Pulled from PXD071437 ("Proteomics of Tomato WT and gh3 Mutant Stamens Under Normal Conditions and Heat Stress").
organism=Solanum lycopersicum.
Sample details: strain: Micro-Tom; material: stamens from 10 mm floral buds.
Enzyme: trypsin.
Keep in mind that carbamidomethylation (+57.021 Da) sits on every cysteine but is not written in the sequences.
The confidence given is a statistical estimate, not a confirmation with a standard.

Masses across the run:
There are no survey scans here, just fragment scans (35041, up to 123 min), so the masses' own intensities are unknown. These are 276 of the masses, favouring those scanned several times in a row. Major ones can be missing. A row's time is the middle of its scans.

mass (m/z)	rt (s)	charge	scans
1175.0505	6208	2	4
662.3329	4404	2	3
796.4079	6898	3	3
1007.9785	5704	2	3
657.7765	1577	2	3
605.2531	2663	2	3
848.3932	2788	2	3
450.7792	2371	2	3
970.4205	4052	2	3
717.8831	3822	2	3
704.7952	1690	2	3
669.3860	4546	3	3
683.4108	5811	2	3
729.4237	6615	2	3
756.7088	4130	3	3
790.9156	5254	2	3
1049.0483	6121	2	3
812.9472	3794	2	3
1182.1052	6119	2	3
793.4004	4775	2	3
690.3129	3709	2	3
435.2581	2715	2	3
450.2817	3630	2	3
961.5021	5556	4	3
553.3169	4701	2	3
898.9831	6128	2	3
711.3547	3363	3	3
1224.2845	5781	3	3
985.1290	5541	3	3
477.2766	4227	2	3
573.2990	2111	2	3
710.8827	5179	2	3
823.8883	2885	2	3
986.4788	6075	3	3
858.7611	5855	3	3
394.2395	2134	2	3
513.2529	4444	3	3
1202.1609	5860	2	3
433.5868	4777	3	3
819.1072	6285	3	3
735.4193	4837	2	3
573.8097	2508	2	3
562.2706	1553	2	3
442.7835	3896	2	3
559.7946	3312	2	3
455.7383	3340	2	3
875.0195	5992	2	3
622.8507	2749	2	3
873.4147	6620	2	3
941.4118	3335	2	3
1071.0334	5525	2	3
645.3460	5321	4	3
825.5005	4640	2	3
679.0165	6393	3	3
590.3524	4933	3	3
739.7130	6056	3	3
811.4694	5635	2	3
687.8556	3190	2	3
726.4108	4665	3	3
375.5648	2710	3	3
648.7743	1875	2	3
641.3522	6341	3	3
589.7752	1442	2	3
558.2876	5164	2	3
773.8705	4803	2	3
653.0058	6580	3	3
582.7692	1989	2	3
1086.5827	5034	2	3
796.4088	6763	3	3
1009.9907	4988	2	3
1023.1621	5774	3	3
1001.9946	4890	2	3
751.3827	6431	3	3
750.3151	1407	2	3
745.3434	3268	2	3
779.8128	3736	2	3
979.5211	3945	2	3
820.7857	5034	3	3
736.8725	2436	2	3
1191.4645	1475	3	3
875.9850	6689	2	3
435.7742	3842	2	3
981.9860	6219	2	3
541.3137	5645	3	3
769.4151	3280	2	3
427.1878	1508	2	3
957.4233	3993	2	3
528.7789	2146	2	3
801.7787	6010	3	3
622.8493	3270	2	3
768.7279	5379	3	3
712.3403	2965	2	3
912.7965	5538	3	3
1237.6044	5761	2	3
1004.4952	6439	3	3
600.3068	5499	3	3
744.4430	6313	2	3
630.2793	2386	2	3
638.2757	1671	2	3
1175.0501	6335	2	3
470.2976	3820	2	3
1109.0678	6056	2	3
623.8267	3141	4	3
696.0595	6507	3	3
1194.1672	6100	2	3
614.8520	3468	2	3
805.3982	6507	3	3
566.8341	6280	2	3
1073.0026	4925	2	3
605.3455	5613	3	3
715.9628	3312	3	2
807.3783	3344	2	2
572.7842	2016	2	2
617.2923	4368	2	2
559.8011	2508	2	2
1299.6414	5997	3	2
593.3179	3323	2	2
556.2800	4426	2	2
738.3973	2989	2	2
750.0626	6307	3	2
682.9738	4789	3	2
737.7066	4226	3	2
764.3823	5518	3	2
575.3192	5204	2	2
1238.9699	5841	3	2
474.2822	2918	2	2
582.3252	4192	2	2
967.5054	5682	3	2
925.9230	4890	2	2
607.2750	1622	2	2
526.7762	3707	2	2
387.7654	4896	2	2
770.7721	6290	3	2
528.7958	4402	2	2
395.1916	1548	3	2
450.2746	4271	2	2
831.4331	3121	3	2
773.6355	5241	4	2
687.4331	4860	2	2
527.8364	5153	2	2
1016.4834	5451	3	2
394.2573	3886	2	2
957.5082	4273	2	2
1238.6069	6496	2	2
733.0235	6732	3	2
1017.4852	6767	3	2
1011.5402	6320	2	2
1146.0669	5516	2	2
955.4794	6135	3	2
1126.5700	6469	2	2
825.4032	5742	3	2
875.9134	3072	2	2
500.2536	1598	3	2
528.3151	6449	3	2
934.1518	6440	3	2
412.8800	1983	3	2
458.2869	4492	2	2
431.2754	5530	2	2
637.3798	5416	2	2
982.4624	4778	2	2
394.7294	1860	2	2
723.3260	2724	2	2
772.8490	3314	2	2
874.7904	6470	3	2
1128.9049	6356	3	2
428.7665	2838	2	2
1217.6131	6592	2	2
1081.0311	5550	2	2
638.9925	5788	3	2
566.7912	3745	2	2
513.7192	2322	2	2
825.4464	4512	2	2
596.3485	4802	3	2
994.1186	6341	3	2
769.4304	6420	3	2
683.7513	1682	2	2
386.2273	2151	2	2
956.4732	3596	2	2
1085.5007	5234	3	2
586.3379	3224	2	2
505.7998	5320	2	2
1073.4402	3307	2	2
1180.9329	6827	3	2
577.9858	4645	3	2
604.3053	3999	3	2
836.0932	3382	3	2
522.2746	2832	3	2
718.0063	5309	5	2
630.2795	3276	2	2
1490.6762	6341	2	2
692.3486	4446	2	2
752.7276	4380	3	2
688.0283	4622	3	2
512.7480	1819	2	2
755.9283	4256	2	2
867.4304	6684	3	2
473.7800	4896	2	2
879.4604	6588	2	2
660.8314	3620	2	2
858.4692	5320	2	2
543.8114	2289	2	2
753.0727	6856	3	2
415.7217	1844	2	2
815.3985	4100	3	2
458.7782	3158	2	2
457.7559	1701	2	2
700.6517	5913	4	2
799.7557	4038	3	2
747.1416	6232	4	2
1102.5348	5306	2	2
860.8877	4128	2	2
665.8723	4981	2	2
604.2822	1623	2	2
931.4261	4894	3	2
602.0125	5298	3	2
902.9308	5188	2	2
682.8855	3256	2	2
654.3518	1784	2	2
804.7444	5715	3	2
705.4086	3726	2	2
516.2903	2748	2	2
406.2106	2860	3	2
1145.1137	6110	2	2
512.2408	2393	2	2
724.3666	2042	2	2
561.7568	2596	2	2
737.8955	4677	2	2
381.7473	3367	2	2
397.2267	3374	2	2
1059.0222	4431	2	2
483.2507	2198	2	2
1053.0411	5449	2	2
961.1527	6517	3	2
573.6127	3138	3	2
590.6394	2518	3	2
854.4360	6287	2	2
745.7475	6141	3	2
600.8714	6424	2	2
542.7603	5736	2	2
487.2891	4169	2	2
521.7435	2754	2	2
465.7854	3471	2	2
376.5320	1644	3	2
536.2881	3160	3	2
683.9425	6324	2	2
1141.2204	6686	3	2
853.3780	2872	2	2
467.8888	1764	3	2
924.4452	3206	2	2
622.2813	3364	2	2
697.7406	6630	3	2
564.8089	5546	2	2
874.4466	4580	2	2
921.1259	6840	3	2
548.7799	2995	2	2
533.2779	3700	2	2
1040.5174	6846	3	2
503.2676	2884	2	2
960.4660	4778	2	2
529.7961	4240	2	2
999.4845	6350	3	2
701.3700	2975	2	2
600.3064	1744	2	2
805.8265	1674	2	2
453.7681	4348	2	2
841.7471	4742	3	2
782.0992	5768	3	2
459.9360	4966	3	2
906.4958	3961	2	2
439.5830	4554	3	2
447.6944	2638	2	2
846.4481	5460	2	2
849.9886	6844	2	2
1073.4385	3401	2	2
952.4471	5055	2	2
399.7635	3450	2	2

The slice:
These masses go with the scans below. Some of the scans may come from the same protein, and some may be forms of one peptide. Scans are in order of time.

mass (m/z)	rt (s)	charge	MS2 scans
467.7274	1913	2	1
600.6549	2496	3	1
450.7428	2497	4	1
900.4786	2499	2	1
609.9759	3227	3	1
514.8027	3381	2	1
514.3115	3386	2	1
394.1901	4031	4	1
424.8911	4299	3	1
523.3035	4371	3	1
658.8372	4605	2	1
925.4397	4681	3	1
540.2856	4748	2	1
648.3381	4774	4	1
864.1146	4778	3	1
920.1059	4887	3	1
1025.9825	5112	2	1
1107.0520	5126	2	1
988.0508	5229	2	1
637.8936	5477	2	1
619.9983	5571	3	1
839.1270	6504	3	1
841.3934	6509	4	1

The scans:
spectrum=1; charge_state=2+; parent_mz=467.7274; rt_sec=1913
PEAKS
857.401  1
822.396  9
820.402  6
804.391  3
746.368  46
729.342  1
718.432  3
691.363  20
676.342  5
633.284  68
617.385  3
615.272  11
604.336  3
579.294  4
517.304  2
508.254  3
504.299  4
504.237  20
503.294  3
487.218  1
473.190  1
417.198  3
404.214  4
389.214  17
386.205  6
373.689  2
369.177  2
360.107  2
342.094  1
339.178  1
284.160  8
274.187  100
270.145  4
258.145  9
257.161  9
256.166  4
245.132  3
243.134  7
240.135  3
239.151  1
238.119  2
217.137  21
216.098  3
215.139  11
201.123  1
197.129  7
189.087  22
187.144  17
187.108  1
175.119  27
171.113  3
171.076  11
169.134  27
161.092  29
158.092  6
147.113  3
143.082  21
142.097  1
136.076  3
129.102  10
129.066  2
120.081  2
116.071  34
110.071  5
Annotation:
| m/z | ion |
|---|---|
| 175.119 | y1+ +R |
| 274.187 | y2+ +V |
| 389.214 | y3+ +D |
| 504.237 | y4+ +D |
| 633.284 | y5+ +E |
| 746.368 | y6+ +I |
| 373.689 | y6++ |
| 189.087 | b2+ +ST |
| 158.092 | y1-NH3+ |
| 257.161 | y2-NH3+ |
| 487.218 | y4-NH3+ |
| 615.272 | y5-H2O+ |
| 729.342 | y6-NH3+ |
| 171.076 | b2-H2O+ |
| 284.160 | b3-H2O+ |
| 161.092 | a2+ |
| 187.144 | TI-CO internal |
| 197.129 | TI-H2O internal |
| 215.139 | TI internal |
| 243.134 | IE internal |
| 342.094 | EDD-H2O internal |
| 360.107 | EDD internal |
| 473.190 | IEDD internal |
Putative peptide: STIEDDVR
Assignment confidence: 99%
Other contenders: none

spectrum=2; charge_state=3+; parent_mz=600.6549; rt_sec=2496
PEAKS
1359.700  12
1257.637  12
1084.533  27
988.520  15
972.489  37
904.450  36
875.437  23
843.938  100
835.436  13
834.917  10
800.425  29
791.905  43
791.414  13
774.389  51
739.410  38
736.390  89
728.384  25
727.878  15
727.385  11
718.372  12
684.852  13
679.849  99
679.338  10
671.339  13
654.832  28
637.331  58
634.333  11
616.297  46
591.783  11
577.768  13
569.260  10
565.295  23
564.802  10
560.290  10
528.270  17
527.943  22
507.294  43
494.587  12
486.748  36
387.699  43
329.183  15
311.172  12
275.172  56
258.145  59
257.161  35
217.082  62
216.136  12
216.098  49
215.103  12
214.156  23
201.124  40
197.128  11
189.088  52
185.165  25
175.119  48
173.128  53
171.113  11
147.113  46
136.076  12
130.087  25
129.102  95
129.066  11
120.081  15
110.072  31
Annotation:
| m/z | ion |
|---|---|
| 147.113 | y1+ +K |
| 275.172 | y2+ +Q |
| 616.297 | y5+ +PED |
| 507.294 | y8++ +LRK |
| 564.802 | y9++ +D |
| 1257.637 | y10+ +E |
| 679.849 | y11++ +T |
| 736.390 | y12++ +L |
| 800.425 | y13++ +Q |
| 843.938 | y14++ +S |
| 201.124 | b2+ +LS |
| 329.183 | b3+ +Q |
| 129.102 | y1-H2O+ |
| 130.087 | y1-NH3+ |
| 257.161 | y2-H2O+ |
| 258.145 | y2-NH3+ |
| 671.339 | y11-NH3++ |
| 727.385 | y12-H2O++ |
| 727.878 | y12-NH3++ |
| 791.414 | y13-H2O++ |
| 791.905 | y13-NH3++ |
| 835.436 | y14-NH3++ |
| 311.172 | b3-H2O+ |
| 173.128 | a2+ |
| 216.098 | SQ internal |
| 728.384 | y12-NH3++ isotope |
Putative peptide: LSQLTEDLRKPEDQK
Assignment confidence: 99%
Other contenders: none

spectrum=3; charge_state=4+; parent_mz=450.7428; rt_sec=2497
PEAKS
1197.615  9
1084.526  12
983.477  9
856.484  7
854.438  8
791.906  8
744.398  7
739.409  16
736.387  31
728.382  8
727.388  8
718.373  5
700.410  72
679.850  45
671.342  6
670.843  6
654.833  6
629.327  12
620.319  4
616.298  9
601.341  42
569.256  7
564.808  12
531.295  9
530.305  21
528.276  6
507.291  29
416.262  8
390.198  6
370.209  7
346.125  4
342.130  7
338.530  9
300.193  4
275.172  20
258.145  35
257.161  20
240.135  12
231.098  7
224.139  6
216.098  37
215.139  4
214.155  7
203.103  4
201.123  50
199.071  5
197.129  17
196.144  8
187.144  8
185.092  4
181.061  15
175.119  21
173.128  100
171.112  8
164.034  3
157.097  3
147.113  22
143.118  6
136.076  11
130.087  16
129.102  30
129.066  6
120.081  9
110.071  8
The same neutral mass as scan 2, at another charge and at about the same time. Recurring here: scan 2's b2+, y1+, y2+, y5+, y8++, y9++, y11++ and y12++.
Annotation:
| m/z | ion |
|---|---|
| 147.113 | y1+ +K |
| 275.172 | y2+ +Q |
| 390.198 | y3+ +D |
| 616.298 | y5+ +PE |
| 507.291 | y8++ +LRK |
| 338.530 | y8+++ |
| 564.808 | y9++ +D |
| 629.327 | y10++ +E |
| 679.850 | y11++ +T |
| 736.387 | y12++ +L |
| 201.123 | b2+ +LS |
| 129.102 | y1-H2O+ |
| 130.087 | y1-NH3+ |
| 257.161 | y2-H2O+ |
| 258.145 | y2-NH3+ |
| 620.319 | y10-H2O++ |
| 670.843 | y11-H2O++ |
| 671.342 | y11-NH3++ |
| 727.388 | y12-H2O++ |
| 791.906 | y13-NH3++ |
| 173.128 | a2+ |
| 187.144 | LT-CO internal |
| 197.129 | LT-H2O internal |
| 203.103 | TE-CO internal |
| 215.139 | LT internal |
| 216.098 | SQ internal |
| 231.098 | TE internal |
| 342.130 | PED internal |
| 346.125 | TED internal |
Putative peptide: LSQLTEDLRKPEDQK
Assignment confidence: 99%
Other contenders: none
Apparently also in the isolation window: SIVANGLAR, charge 2, m/z 450.77; its peaks: y1+ 175.119, b3+ 300.193, y4+ 416.262, y5+ 530.305, y6+ 601.341, y7+ 700.410

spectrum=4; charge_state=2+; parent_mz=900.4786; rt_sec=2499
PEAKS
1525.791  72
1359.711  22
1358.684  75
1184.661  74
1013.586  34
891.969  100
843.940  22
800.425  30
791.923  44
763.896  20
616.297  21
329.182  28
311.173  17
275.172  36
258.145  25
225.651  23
Same neutral mass as scan 2, at another charge and at about the same time. The peaks in common include that scan's b3+, y2+, y5+, y13++ and y14++.
Annotation:
| m/z | ion |
|---|---|
| 275.172 | y2+ +QK |
| 616.297 | y5+ +PED |
| 1013.586 | y8+ +LRK |
| 1358.684 | y11+ +TED |
| 800.425 | y13++ +QL |
| 843.940 | y14++ +S |
| 329.182 | b3+ +LSQ |
| 1184.661 | b10+ |
| 1525.791 | b13+ +PED |
| 258.145 | y2-NH3+ |
| 311.173 | b3-H2O+ |
| 891.969 | parent-NH3++ |
Putative peptide: LSQLTEDLRKPEDQK
Assignment confidence: 99%
Other contenders: none

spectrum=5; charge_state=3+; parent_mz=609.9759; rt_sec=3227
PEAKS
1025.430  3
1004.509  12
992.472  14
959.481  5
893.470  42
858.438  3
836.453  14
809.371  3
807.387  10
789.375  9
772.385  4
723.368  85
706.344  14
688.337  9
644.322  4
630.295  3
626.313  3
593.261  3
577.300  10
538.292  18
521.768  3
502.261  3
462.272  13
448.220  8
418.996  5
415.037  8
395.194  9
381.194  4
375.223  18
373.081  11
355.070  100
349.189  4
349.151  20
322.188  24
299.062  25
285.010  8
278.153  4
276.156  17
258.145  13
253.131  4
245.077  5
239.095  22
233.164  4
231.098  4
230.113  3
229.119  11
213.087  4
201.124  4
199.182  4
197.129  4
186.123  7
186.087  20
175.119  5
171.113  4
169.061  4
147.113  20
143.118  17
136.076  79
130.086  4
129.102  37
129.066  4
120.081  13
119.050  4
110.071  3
Annotation: none made
Putative peptide: not identified

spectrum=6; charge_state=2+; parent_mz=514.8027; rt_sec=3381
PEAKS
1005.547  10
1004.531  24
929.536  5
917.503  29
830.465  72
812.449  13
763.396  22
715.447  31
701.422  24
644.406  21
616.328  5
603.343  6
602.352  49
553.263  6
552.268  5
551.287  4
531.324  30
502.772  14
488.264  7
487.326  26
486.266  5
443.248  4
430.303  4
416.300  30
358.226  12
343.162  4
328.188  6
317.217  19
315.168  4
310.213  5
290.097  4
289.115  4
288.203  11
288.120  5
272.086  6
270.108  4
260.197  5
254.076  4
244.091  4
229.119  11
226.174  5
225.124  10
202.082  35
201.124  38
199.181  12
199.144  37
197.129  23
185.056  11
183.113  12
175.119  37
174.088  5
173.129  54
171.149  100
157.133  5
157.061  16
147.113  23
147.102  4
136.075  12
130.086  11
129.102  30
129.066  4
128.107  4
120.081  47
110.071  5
Annotation:
| m/z | ion |
|---|---|
| 147.113 | y1+ +K |
| 260.197 | y2+ +I |
| 317.217 | y3+ +G |
| 430.303 | y4+ +L |
| 487.326 | y5+ +G |
| 602.352 | y6+ +N(+0.98) |
| 701.422 | y7+ +V |
| 830.465 | y8+ +E |
| 929.536 | y9+ +V |
| 199.144 | b2+ +VV |
| 328.188 | b3+ +E |
| 129.102 | y1-H2O+ |
| 130.086 | y1-NH3+ |
| 812.449 | y8-H2O+ |
| 171.149 | a2+ |
| 343.162 | N(+0.98)GLG internal |
Putative peptide: VVEVN(+0.98)GLGIK
Assignment confidence: 99%
Other contenders: none

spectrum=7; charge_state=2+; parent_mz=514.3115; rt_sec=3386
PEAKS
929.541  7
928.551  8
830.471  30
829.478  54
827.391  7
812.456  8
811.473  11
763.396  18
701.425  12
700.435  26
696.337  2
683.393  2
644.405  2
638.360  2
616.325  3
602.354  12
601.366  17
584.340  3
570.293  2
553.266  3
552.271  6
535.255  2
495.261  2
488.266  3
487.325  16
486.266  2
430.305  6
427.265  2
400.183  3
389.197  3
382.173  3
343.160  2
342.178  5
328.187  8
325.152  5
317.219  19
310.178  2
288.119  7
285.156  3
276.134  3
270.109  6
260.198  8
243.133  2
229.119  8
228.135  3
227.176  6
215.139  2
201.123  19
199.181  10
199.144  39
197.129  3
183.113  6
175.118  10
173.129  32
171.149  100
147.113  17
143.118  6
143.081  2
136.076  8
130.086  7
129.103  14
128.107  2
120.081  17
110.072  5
Against scan 6, the neutral mass is about 0.98 Da lighter. Shared peaks include scan 6's b2+, b3+, y1+, y2+, y3+, y4+ and y5+. Moved by the same mass: that scan's y6+ to 601.366, y7+ to 700.435, y8+ to 829.478, y9+ to 928.551.
Annotation:
| m/z | ion |
|---|---|
| 147.113 | y1+ +K |
| 260.198 | y2+ +I |
| 317.219 | y3+ +G |
| 430.305 | y4+ +L |
| 487.325 | y5+ +G |
| 601.366 | y6+ +N |
| 700.435 | y7+ +V |
| 829.478 | y8+ +E |
| 928.551 | y9+ +V |
| 199.144 | b2+ +VV |
| 328.187 | b3+ +E |
| 129.103 | y1-H2O+ |
| 130.086 | y1-NH3+ |
| 584.340 | y6-NH3+ |
| 811.473 | y8-H2O+ |
| 812.456 | y8-NH3+ |
| 310.178 | b3-H2O+ |
| 171.149 | a2+ |
| 201.123 | VE-CO internal |
| 228.135 | GLG internal |
| 229.119 | VE internal |
| 285.156 | NGL internal |
| 325.152 | EVN-H2O internal |
| 342.178 | NGLG internal |
| 343.160 | EVN internal |
| 400.183 | EVNG internal |
Putative peptide: VVEVNGLGIK
Assignment confidence: 99%
Other contenders: none

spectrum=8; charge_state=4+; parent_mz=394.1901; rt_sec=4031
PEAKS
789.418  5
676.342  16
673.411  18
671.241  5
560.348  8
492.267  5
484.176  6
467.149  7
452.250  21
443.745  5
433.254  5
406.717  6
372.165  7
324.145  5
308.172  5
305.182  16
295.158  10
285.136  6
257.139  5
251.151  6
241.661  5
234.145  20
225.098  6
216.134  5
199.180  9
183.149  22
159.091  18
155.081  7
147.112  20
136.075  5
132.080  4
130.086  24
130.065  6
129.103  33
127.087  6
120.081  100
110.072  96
Annotation:
| m/z | ion |
|---|---|
| 147.112 | y1+ +K |
| 234.145 | y2+ +S |
| 305.182 | y3+ +A |
| 452.250 | y4+ +F |
| 295.158 | y5++ +H |
| 676.342 | y6+ +S |
| 789.418 | y7+ +L |
| 443.745 | y8++ +P |
| 484.176 | b3+ +CWH |
| 129.103 | y1-H2O+ |
| 130.086 | y1-NH3+ |
| 216.134 | y2-H2O+ |
| 127.087 | GP-CO internal |
| 155.081 | GP internal |
| 225.098 | SH internal |
| 257.139 | HF-CO internal |
| 285.136 | HF internal |
| 324.145 | WH internal |
| 372.165 | SHF internal |
| 110.072 | Imm-H |
| 120.081 | Imm-F |
| 159.091 | Imm-W |
Putative peptide: CWHFGPLSHFASK
Assignment confidence: 99%
Other contenders: none

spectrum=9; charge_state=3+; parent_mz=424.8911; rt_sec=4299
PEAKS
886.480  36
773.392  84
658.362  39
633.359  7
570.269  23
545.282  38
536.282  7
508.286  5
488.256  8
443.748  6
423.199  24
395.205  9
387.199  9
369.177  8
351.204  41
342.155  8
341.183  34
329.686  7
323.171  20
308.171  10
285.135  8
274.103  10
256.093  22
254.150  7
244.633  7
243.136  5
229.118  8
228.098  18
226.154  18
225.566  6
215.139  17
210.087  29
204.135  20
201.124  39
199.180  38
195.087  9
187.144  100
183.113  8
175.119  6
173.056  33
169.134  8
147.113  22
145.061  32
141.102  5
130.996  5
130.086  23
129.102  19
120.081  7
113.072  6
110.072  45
Annotation: none made
Putative peptide: no confident match

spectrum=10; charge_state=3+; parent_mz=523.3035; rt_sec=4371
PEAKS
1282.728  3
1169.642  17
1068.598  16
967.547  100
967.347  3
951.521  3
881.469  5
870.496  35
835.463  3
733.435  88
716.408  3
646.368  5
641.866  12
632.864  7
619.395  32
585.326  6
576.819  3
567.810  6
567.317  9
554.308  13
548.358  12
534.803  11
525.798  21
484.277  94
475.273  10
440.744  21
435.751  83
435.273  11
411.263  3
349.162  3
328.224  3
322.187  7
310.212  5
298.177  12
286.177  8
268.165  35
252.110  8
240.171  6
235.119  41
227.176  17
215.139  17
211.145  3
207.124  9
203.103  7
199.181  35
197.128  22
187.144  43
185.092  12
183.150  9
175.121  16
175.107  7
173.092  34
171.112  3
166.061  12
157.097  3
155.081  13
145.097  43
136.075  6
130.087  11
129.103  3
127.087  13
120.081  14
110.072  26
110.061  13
Annotation:
| m/z | ion |
|---|---|
| 175.121 | y1+ +R |
| 322.187 | y2+ +F |
| 435.273 | y3+ +L |
| 548.358 | y4+ +L |
| 619.395 | y5+ +A |
| 733.435 | y6+ +N |
| 870.496 | y7+ +H |
| 435.751 | y7++ |
| 967.547 | y8+ +P |
| 484.277 | y8++ |
| 1068.598 | y9+ +T |
| 534.803 | y9++ |
| 1169.642 | y10+ +T |
| 585.326 | y10++ |
| 1282.728 | y11+ +L |
| 641.866 | y11++ |
| 173.092 | b2+ +AT |
| 286.177 | b3+ +I |
| 835.463 | b8+ |
| 567.317 | b11++ +NAL |
| 716.408 | y6-NH3+ |
| 525.798 | y9-H2O++ |
| 576.819 | y10-NH3++ |
| 632.864 | y11-H2O++ |
| 155.081 | b2-H2O+ |
| 268.165 | b3-H2O+ |
| 145.097 | a2+ |
| 175.107 | TT-CO internal |
| 185.092 | TT-H2O internal |
| 187.144 | TI-CO internal |
| 197.128 | TI-H2O internal |
| 199.181 | IL-CO internal |
| 203.103 | TT internal |
| 207.124 | PH-CO internal |
| 215.139 | TI internal |
| 227.176 | IL internal |
| 235.119 | PH internal |
| 252.110 | HN internal |
| 310.212 | TIL-H2O internal |
| 328.224 | TIL internal |
| 349.162 | PHN internal |
| 646.368 | PHNALL internal |
| 110.072 | Imm-H |
| 120.081 | Imm-F |
Putative peptide: ATILTTPHNALLFR
Assignment confidence: 99%
Other contenders: none

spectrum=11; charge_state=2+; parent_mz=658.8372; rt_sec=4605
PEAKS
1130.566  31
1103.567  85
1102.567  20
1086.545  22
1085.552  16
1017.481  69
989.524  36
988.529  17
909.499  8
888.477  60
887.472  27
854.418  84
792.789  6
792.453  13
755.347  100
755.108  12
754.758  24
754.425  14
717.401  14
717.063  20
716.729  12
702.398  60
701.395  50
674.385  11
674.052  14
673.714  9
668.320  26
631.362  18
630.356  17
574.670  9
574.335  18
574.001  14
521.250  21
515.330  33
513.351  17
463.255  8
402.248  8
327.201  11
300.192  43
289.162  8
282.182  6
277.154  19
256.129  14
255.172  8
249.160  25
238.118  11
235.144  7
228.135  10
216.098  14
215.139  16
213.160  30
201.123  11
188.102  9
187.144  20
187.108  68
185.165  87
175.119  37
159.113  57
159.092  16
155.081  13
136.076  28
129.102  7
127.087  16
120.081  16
Annotation:
| m/z | ion |
|---|---|
| 175.119 | y1+ +R |
| 521.250 | y5+ |
| 668.320 | y6+ +F |
| 755.347 | y7+ +S |
| 854.418 | y8+ +V |
| 1017.481 | y9+ +Y |
| 1130.566 | y10+ +L |
| 187.108 | b2+ +SV |
| 300.192 | b3+ +L |
| 463.255 | b4+ +Y |
| 282.182 | b3-H2O+ |
| 159.113 | a2+ |
| 120.081 | Imm-F |
| 136.076 | Imm-Y |
Putative peptide: SVLYVSFGSMAR
Assignment confidence: 99%
Other contenders: none
Apparently also in the isolation window: VINTWADIINR, charge 2, m/z 657.86; its peaks: b2+ 213.160, y2+ 289.162, b3+ 327.201, y3+ 402.248, y4+ 515.330, y5+ 630.356, y6+ 701.395, y7+ 887.472, y9+ 1102.567

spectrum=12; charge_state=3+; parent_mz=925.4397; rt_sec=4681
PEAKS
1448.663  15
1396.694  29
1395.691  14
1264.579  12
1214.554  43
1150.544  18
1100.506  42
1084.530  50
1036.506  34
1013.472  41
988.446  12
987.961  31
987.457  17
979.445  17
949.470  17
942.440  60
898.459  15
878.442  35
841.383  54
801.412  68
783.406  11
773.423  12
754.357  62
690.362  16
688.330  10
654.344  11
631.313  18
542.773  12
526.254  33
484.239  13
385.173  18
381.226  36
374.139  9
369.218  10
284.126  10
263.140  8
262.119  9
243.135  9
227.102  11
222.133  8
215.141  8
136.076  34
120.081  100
Annotation:
| m/z | ion |
|---|---|
| 381.226 | y3+ +PHK |
| 754.357 | y6+ +PEM(+15.99) |
| 841.383 | y7+ +S |
| 942.440 | y8+ +T |
| 1013.472 | y9+ +A |
| 1100.506 | y10+ +S |
| 1214.554 | y11+ +N |
| 1448.663 | y13+ +SF |
| 987.457 | y18++ |
| 631.313 | b6+ |
| 688.330 | b7+ +G |
| 801.412 | b8+ +L |
| 898.459 | b9+ +P |
| 1084.530 | b11+ +EG |
| 690.362 | y6-CH4SO+ |
| 878.442 | y8-CH4SO+ |
| 949.470 | y9-CH4SO+ |
| 1036.506 | y10-CH4SO+ |
| 1150.544 | y11-CH4SO+ |
| 783.406 | b8-H2O+ |
| 1395.691 | b14-H2O+ |
| 773.423 | a8+ |
| 215.141 | IE-CO internal |
| 227.102 | PE internal |
| 243.135 | IE internal |
| 262.119 | FN internal |
| 284.126 | PEG internal |
| 374.139 | PEM(+15.99) internal |
| 385.173 | PSAE internal |
| 484.239 | PSAEV internal |
| 526.254 | PEGIE internal |
| 120.081 | Imm-F |
| 987.961 | y18++ isotope |
Putative peptide: FPSAEVGLPEGIESFNSATSPEM(+15.99)PHK
Assignment confidence: 98%
Other contenders: none

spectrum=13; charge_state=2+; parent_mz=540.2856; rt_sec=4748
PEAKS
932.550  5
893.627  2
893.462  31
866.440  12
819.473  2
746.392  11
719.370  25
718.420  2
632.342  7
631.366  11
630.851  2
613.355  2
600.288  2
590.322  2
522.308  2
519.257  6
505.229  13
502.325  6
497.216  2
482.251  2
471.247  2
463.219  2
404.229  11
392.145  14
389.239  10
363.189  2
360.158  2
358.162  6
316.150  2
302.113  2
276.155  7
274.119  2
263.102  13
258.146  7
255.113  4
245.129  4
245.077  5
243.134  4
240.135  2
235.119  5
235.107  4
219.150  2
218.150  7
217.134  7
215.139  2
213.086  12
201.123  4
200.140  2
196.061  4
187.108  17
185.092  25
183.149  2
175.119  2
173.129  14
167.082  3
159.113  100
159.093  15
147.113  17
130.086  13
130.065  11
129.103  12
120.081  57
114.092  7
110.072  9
Annotation:
| m/z | ion |
|---|---|
| 147.113 | y1+ +K |
| 276.155 | y2+ +E |
| 389.239 | y3+ +L |
| 502.325 | y4+ +L |
| 631.366 | y5+ +E |
| 746.392 | y6+ +D |
| 893.462 | y7+ +F |
| 187.108 | b2+ +SV |
| 129.103 | y1-H2O+ |
| 130.086 | y1-NH3+ |
| 258.146 | y2-H2O+ |
| 613.355 | y5-H2O+ |
| 159.113 | a2+ |
| 215.139 | EL-CO internal |
| 235.107 | FD-CO internal |
| 243.134 | EL internal |
| 245.077 | DE internal |
| 263.102 | FD internal |
| 358.162 | DEL internal |
| 392.145 | FDE internal |
| 471.247 | DELL internal |
| 505.229 | FDEL internal |
| 120.081 | Imm-F |
Putative peptide: SVFDELLEK
Assignment confidence: 99%
Other contenders: none

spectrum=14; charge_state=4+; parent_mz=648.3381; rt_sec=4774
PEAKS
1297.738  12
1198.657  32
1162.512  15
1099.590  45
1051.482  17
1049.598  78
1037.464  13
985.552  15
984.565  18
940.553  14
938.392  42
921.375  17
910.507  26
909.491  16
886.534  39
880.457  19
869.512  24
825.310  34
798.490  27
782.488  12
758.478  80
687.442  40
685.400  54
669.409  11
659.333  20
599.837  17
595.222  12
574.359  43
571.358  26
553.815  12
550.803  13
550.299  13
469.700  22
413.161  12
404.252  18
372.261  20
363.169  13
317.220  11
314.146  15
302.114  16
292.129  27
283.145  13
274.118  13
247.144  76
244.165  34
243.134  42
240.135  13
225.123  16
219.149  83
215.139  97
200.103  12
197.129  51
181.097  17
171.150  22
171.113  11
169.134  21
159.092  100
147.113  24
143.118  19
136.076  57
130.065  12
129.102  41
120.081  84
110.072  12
Annotation:
| m/z | ion |
|---|---|
| 147.113 | y1+ +K |
| 244.165 | y2+ +P |
| 372.261 | y3+ +K |
| 571.358 | y5+ +AQ |
| 685.400 | y6+ +N |
| 798.490 | y7+ +L |
| 984.565 | y8+ +W |
| 1099.590 | y9+ +D |
| 550.299 | y9++ |
| 1198.657 | y10+ +V |
| 599.837 | y10++ |
| 1297.738 | y11+ +V |
| 243.134 | b2+ +EL |
| 129.102 | y1-H2O+ |
| 225.123 | b2-H2O+ |
| 1162.512 | b10-H2O+ |
| 215.139 | a2+ |
| 314.146 | NAQ internal |
| 110.072 | Imm-H |
| 159.092 | Imm-W |
| 550.803 | y9++ isotope |
Putative peptide: ELITEHNNNDIVVDWLNAQKPK
Assignment confidence: 99%
Other contenders: none

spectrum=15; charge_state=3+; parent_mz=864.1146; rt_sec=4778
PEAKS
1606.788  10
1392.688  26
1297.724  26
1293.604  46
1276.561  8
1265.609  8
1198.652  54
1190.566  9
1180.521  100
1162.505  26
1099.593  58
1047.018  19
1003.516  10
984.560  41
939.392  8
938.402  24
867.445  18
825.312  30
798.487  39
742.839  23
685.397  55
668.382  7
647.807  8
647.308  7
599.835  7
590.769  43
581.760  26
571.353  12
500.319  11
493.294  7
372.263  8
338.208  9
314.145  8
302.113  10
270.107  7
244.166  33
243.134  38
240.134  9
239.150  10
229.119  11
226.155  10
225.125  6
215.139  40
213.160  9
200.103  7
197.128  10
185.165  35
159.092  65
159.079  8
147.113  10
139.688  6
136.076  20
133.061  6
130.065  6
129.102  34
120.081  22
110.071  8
Same neutral mass as scan 14, in a different charge state and at about the same time. Shared peaks include scan 14's y5+, y6+, y7+, y8+, y9+, y10+, y10++ and y11+.
Annotation:
| m/z | ion |
|---|---|
| 147.113 | y1+ +K |
| 244.166 | y2+ +P |
| 372.263 | y3+ +K |
| 500.319 | y4+ +Q |
| 571.353 | y5+ +A |
| 685.397 | y6+ +N |
| 798.487 | y7+ +L |
| 984.560 | y8+ +W |
| 1099.593 | y9+ +D |
| 1198.652 | y10+ +V |
| 599.835 | y10++ |
| 1297.724 | y11+ +V |
| 243.134 | b2+ +EL |
| 1180.521 | b10+ |
| 590.769 | b10++ |
| 1293.604 | b11+ +I |
| 647.308 | b11++ |
| 1392.688 | b12+ +V |
| 1606.788 | b14+ +VD |
| 129.102 | y1-H2O+ |
| 226.155 | y2-H2O+ |
| 668.382 | y6-NH3+ |
| 225.125 | b2-H2O+ |
| 338.208 | b3-H2O+ |
| 1162.505 | b10-H2O+ |
| 581.760 | b10-H2O++ |
| 1276.561 | b11-NH3+ |
| 215.139 | a2+ |
| 1265.609 | a11+ |
| 185.165 | IV-CO internal |
| 200.103 | AQ internal |
| 213.160 | IV internal |
| 229.119 | DI internal |
| 302.113 | DW internal |
| 314.145 | NAQ internal |
| 110.071 | Imm-H |
| 159.092 | Imm-W |
| 647.807 | b11++ isotope |
Putative peptide: ELITEHNNNDIVVDWLNAQKPK
Assignment confidence: 99%
Other contenders: none

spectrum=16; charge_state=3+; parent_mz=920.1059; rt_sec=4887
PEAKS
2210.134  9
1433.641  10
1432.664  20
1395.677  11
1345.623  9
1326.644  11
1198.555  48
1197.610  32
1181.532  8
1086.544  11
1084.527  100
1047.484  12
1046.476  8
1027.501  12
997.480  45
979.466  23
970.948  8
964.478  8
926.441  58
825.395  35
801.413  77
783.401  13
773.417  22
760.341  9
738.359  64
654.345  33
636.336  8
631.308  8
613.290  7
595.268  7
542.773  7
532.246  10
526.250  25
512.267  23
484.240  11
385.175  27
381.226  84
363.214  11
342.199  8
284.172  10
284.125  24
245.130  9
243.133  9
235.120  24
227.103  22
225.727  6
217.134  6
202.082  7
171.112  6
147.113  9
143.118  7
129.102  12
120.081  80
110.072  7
Relative to scan 12, the neutral mass is about 16.00 Da lighter. The peaks in common include that scan's b6+, b8+, b11+ and y3+. Shifted by that mass: scan 12's y6+ to 738.359, y7+ to 825.395, y8+ to 926.441, y9+ to 997.480, y11+ to 1198.555.
Annotation:
| m/z | ion |
|---|---|
| 147.113 | y1+ +K |
| 284.172 | y2+ +H |
| 381.226 | y3+ +P |
| 512.267 | y4+ +M |
| 738.359 | y6+ +PE |
| 825.395 | y7+ +S |
| 926.441 | y8+ +T |
| 997.480 | y9+ +A |
| 1198.555 | y11+ +NS |
| 1345.623 | y12+ +F |
| 1432.664 | y13+ +S |
| 979.466 | y18++ |
| 245.130 | b2+ +FP |
| 532.246 | b5+ +SAE |
| 631.308 | b6+ +V |
| 801.413 | b8+ +GL |
| 1027.501 | b10+ +PE |
| 1084.527 | b11+ +G |
| 1197.610 | b12+ +I |
| 1326.644 | b13+ +E |
| 129.102 | y1-H2O+ |
| 363.214 | y3-H2O+ |
| 1181.532 | y11-NH3+ |
| 970.948 | y18-NH3++ |
| 613.290 | b6-H2O+ |
| 783.401 | b8-H2O+ |
| 1395.677 | b14-H2O+ |
| 217.134 | a2+ |
| 773.417 | a8+ |
| 143.118 | GL-CO internal |
| 171.112 | GL internal |
| 202.082 | NS internal |
| 227.103 | PE internal |
| 235.120 | PH internal |
| 243.133 | IE internal |
| 284.125 | PEG internal |
| 385.175 | PSAE internal |
| 484.240 | PSAEV internal |
| 526.250 | PEGIE internal |
| 110.072 | Imm-H |
| 120.081 | Imm-F |
Putative peptide: FPSAEVGLPEGIESFNSATSPEMPHK
Assignment confidence: 98%
Other contenders: none

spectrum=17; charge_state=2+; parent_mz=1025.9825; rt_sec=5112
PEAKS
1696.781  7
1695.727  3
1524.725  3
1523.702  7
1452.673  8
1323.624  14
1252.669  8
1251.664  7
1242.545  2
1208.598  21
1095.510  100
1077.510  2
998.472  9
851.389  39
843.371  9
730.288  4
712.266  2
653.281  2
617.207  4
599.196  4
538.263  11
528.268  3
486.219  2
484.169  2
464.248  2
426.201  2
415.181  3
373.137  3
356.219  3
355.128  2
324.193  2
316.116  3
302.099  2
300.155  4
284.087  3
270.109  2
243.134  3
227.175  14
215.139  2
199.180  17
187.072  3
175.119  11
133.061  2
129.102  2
Annotation:
| m/z | ion |
|---|---|
| 175.119 | y1+ +R |
| 538.263 | y4+ +TFD |
| 653.281 | y5+ +D |
| 851.389 | y7+ +PT |
| 998.472 | y8+ +F |
| 1095.510 | y9+ +P |
| 1208.598 | y10+ +L |
| 1323.624 | y11+ +D |
| 1452.673 | y12+ +E |
| 1523.702 | y13+ +A |
| 227.175 | b2+ +IL |
| 356.219 | b3+ +E |
| 528.268 | b5+ +GD |
| 843.371 | b8+ +AED |
| 1077.510 | y9-H2O+ |
| 199.180 | a2+ |
| 187.072 | EG internal |
| 215.139 | LE-CO internal |
| 243.134 | LE internal |
| 284.087 | EGD-H2O internal |
| 300.155 | LEG internal |
| 302.099 | EGD internal |
| 316.116 | DAE internal |
| 373.137 | EGDA internal |
| 415.181 | LEGD internal |
Putative peptide: ILEGDAEDLPFPTDTFDR
Assignment confidence: 99%
Other contenders: none

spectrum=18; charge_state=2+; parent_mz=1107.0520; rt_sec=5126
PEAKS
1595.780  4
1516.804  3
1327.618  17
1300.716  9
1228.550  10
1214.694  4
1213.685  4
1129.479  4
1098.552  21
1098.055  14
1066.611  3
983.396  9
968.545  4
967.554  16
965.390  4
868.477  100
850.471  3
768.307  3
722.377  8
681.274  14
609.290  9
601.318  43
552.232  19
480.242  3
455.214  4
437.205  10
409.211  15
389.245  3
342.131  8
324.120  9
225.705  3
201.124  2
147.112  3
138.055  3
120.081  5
Annotation:
| m/z | ion |
|---|---|
| 147.112 | y1+ +K |
| 389.245 | y3+ +EI |
| 601.318 | y5+ +PD |
| 868.477 | y8+ +PGL |
| 967.554 | y9+ +V |
| 1066.611 | y10+ +V |
| 1213.685 | y11+ +F |
| 1300.716 | y12+ +S |
| 850.471 | y8-H2O+ |
| 324.120 | b3-NH3+ |
| 437.205 | b4-NH3+ |
| 552.232 | b5-NH3+ |
| 681.274 | b6-NH3+ |
| 768.307 | b7-NH3+ |
| 983.396 | b9-NH3+ |
| 1129.479 | b10-H2O+ |
| 1228.550 | b11-H2O+ |
| 1327.618 | b12-H2O+ |
| 1595.780 | b15-NH3+ |
| 1098.055 | parent-H2O++ |
| 1098.552 | parent-NH3++ |
| 342.131 | PDE internal |
| 455.214 | LPDE internal |
| 480.242 | PGLPD internal |
| 609.290 | PGLPDE internal |
| 120.081 | Imm-F |
| 1214.694 | y11+ isotope |
Putative peptide: QPDLDESQSFVVPGLPDEIK
Assignment confidence: 90%
Other contenders: none

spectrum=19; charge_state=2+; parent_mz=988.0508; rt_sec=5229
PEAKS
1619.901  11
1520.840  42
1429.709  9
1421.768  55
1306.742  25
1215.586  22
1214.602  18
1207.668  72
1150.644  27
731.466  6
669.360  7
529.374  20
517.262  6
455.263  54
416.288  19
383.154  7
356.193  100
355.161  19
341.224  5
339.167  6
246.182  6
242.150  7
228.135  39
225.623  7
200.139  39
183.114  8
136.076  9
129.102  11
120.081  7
Annotation:
| m/z | ion |
|---|---|
| 246.182 | y2+ +VK |
| 416.288 | y4+ +GI |
| 529.374 | y5+ +L |
| 731.466 | y7+ +TT |
| 1150.644 | y12+ |
| 1207.668 | y13+ +G |
| 1306.742 | y14+ +V |
| 1421.768 | y15+ +D |
| 1520.840 | y16+ +V |
| 1619.901 | y17+ +V |
| 228.135 | b2+ +NL |
| 356.193 | b3+ +Q |
| 455.263 | b4+ +V |
| 669.360 | b6+ +VD |
| 129.102 | y1-H2O+ |
| 339.167 | b3-NH3+ |
| 1429.709 | b15-NH3+ |
| 200.139 | a2+ |
| 242.150 | LQ internal |
| 120.081 | Imm-F |
Putative peptide: NLQVVDVGGGTGFTTLGIVK
Assignment confidence: 99%
Other contenders: none

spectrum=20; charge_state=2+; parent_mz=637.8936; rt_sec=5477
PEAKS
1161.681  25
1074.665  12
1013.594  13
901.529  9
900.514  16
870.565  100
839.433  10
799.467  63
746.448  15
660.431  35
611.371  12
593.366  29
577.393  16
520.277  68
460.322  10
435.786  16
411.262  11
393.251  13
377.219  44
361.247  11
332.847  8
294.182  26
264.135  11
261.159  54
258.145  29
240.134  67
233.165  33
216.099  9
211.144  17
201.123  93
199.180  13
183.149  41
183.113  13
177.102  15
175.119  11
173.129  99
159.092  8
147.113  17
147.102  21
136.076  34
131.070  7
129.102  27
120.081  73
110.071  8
Annotation:
| m/z | ion |
|---|---|
| 147.113 | y1+ +K |
| 361.247 | y3+ +TI |
| 660.431 | y6+ +SIV |
| 870.565 | y8+ +PI |
| 435.786 | y8++ |
| 1074.665 | y10+ +GF |
| 1161.681 | y11+ +S |
| 201.123 | b2+ +IS |
| 258.145 | b3+ +G |
| 129.102 | y1-H2O+ |
| 183.113 | b2-H2O+ |
| 240.134 | b3-H2O+ |
| 173.129 | a2+ |
| 183.149 | PI-CO internal |
| 211.144 | PI internal |
| 411.262 | PISI internal |
| 120.081 | Imm-F |
Putative peptide: ISGFPISIVTIK
Assignment confidence: 90%
Other contenders: none

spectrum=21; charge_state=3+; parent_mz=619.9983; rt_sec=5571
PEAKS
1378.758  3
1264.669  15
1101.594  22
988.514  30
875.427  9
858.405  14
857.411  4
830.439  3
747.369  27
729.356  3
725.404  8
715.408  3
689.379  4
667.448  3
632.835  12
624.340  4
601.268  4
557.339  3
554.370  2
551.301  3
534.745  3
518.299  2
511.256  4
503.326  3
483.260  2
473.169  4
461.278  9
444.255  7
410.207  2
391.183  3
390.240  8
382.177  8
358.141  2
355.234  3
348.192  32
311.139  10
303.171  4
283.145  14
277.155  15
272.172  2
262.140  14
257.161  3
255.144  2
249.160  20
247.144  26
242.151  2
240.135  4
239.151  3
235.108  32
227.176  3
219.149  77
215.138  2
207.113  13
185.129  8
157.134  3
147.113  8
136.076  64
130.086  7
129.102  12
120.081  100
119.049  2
Annotation:
| m/z | ion |
|---|---|
| 147.113 | y1+ +K |
| 262.140 | y2+ +D |
| 391.183 | y3+ +E |
| 747.369 | y6+ +KPM |
| 875.427 | y7+ +Q |
| 988.514 | y8+ +L |
| 1101.594 | y9+ +L |
| 551.301 | y9++ |
| 1264.669 | y10+ +Y |
| 632.835 | y10++ |
| 689.379 | y11++ +L |
| 247.144 | b2+ +VF |
| 410.207 | b3+ +Y |
| 129.102 | y1-H2O+ |
| 130.086 | y1-NH3+ |
| 601.268 | y5-H2O+ |
| 729.356 | y6-H2O+ |
| 857.411 | y7-H2O+ |
| 858.405 | y7-NH3+ |
| 725.404 | b12-H2O++ |
| 219.149 | a2+ |
| 157.134 | AL-CO internal |
| 185.129 | AL internal |
| 207.113 | YA-CO internal |
| 227.176 | LL internal |
| 235.108 | YA internal |
| 242.151 | LQ internal |
| 249.160 | LY-CO internal |
| 277.155 | LY internal |
| 283.145 | FY-CO internal |
| 311.139 | FY internal |
| 348.192 | YAL internal |
| 355.234 | LLQ internal |
| 358.141 | PME internal |
| 382.177 | FYA internal |
| 390.240 | LYL internal |
| 461.278 | ALYL internal |
| 473.169 | PMED internal |
| 503.326 | LYLL internal |
| 511.256 | YALY internal |
| 518.299 | YLLQ internal |
| 120.081 | Imm-F |
| 136.076 | Imm-Y |
Putative peptide: VFYALYLLQKPMEDK
Assignment confidence: 99%
Other contenders: none
Apparently also in the isolation window: KAGLIALFDVDGTLTAPR, charge 3, m/z 620.02; its peaks: b3+ 257.161, y2+ 272.172, y4+ 444.255, b6+ 554.370, y5+ 557.339, b7+ 667.448, y7+ 715.408, y8+ 830.439

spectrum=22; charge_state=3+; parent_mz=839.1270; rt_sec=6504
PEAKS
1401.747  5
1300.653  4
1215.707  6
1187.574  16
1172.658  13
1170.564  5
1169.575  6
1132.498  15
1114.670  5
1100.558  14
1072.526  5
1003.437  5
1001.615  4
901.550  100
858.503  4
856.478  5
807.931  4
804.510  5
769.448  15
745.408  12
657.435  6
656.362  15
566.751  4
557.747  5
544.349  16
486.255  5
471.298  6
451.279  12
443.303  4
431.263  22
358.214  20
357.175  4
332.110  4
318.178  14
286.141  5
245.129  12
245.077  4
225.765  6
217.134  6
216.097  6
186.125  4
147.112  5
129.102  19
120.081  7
Annotation:
| m/z | ion |
|---|---|
| 147.112 | y1+ +K |
| 318.178 | y3+ +GN |
| 431.263 | y4+ +L |
| 544.349 | y5+ +I |
| 657.435 | y6+ +L |
| 804.510 | y7+ +F |
| 901.550 | y8+ +P |
| 451.279 | y8++ |
| 1114.670 | y10+ +NV |
| 1215.707 | y11+ +T |
| 486.255 | b4+ |
| 656.362 | b6+ +GL |
| 769.448 | b7+ +L |
| 856.478 | b8+ +S |
| 1100.558 | b10+ +DE |
| 1187.574 | b11+ +S |
| 1300.653 | b12+ +L |
| 807.931 | b15++ +TNV |
| 129.102 | y1-H2O+ |
| 1169.575 | b11-H2O+ |
| 1170.564 | b11-NH3+ |
| 216.097 | TN internal |
| 217.134 | PF-CO internal |
| 245.077 | DE internal |
| 245.129 | PF internal |
| 286.141 | LDG internal |
| 332.110 | SDE internal |
| 358.214 | PFL internal |
| 471.298 | PFLI internal |
| 120.081 | Imm-F |
Putative peptide: KELDGLLSDESLTNVPFLILGNK
Assignment confidence: 99%
Other contenders: none

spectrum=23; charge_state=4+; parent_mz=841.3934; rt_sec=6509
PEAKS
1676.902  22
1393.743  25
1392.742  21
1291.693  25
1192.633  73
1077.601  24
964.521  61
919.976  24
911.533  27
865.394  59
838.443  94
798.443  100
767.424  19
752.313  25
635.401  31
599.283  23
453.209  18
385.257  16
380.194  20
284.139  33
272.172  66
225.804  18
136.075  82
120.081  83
Annotation:
| m/z | ion |
|---|---|
| 272.172 | y2+ +PR |
| 385.257 | y3+ +I |
| 635.401 | y5+ +LH |
| 964.521 | y8+ +AEE |
| 1077.601 | y9+ +L |
| 1192.633 | y10+ +D |
| 1291.693 | y11+ +V |
| 1392.742 | y12+ +T |
| 838.443 | y14++ +PW |
| 919.976 | y15++ +Y |
| 380.194 | b3+ +ELH |
| 752.313 | b6+ +PDC |
| 865.394 | b7+ +I |
| 284.139 | PW internal |
| 599.283 | PWTVD internal |
| 120.081 | Imm-F |
| 136.075 | Imm-Y |
| 1393.743 | y12+ isotope |
Putative peptide: ELHPDCIFSDM(+15.99)YYPWTVDLAEELHIPR
Assignment confidence: 99%
Other contenders: none

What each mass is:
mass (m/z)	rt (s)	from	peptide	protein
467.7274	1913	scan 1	STIEDDVR	GAME1
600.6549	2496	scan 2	LSQLTEDLRKPEDQK	GAME1
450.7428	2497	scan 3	LSQLTEDLRKPEDQK	GAME1
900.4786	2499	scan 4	LSQLTEDLRKPEDQK	GAME1
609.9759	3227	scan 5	not assigned	-
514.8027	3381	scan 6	VVEVN(+0.98)GLGIK	GAME1
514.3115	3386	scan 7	VVEVNGLGIK	GAME1
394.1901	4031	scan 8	CWHFGPLSHFASK	GAME1
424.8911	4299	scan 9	not assigned	-
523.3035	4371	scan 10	ATILTTPHNALLFR	GAME1
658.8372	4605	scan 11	SVLYVSFGSMAR	GAME1
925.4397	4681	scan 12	FPSAEVGLPEGIESFNSATSPEM(+15.99)PHK	GAME1
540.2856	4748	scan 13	SVFDELLEK	GAME1
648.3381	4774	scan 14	ELITEHNNNDIVVDWLNAQKPK	GAME1
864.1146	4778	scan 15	ELITEHNNNDIVVDWLNAQKPK	GAME1
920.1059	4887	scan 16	FPSAEVGLPEGIESFNSATSPEMPHK	GAME1
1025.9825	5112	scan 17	ILEGDAEDLPFPTDTFDR	MPBQ/MBSQ family SAM-binding methyltransferase profile domain-containing protein (A0A3Q7FCN5)
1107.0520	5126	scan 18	QPDLDESQSFVVPGLPDEIK	GAME1
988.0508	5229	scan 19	NLQVVDVGGGTGFTTLGIVK	MPBQ/MBSQ family SAM-binding methyltransferase profile domain-containing protein (A0A3Q7FCN5)
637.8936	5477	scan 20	ISGFPISIVTIK	GAME1
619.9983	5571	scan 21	VFYALYLLQKPMEDK	GAME1
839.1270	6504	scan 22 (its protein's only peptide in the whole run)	KELDGLLSDESLTNVPFLILGNK	SAR2 (rests on one peptide)
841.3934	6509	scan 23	ELHPDCIFSDM(+15.99)YYPWTVDLAEELHIPR	GAME1

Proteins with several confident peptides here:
- Scans 1, 2, 3, 4, 6, 7, 8, 10, 11, 12, 13, 14, 15, 16, 18, 20, 21 and 23: 13 peptides of Glycosyltransferase (GAME1, A0A3Q7H9C9). These scans cover residues 36-110, 113-139, 164-183, 186-209, 244-256, 261-294 and 395-404 of its 483 residues.
- Scans 17 and 19: 2 peptides of MPBQ/MBSQ family SAM-binding methyltransferase profile domain-containing protein (LOC101255662, A0A3Q7FCN5). These scans cover residues 112-131 and 162-179 of its 338 residues.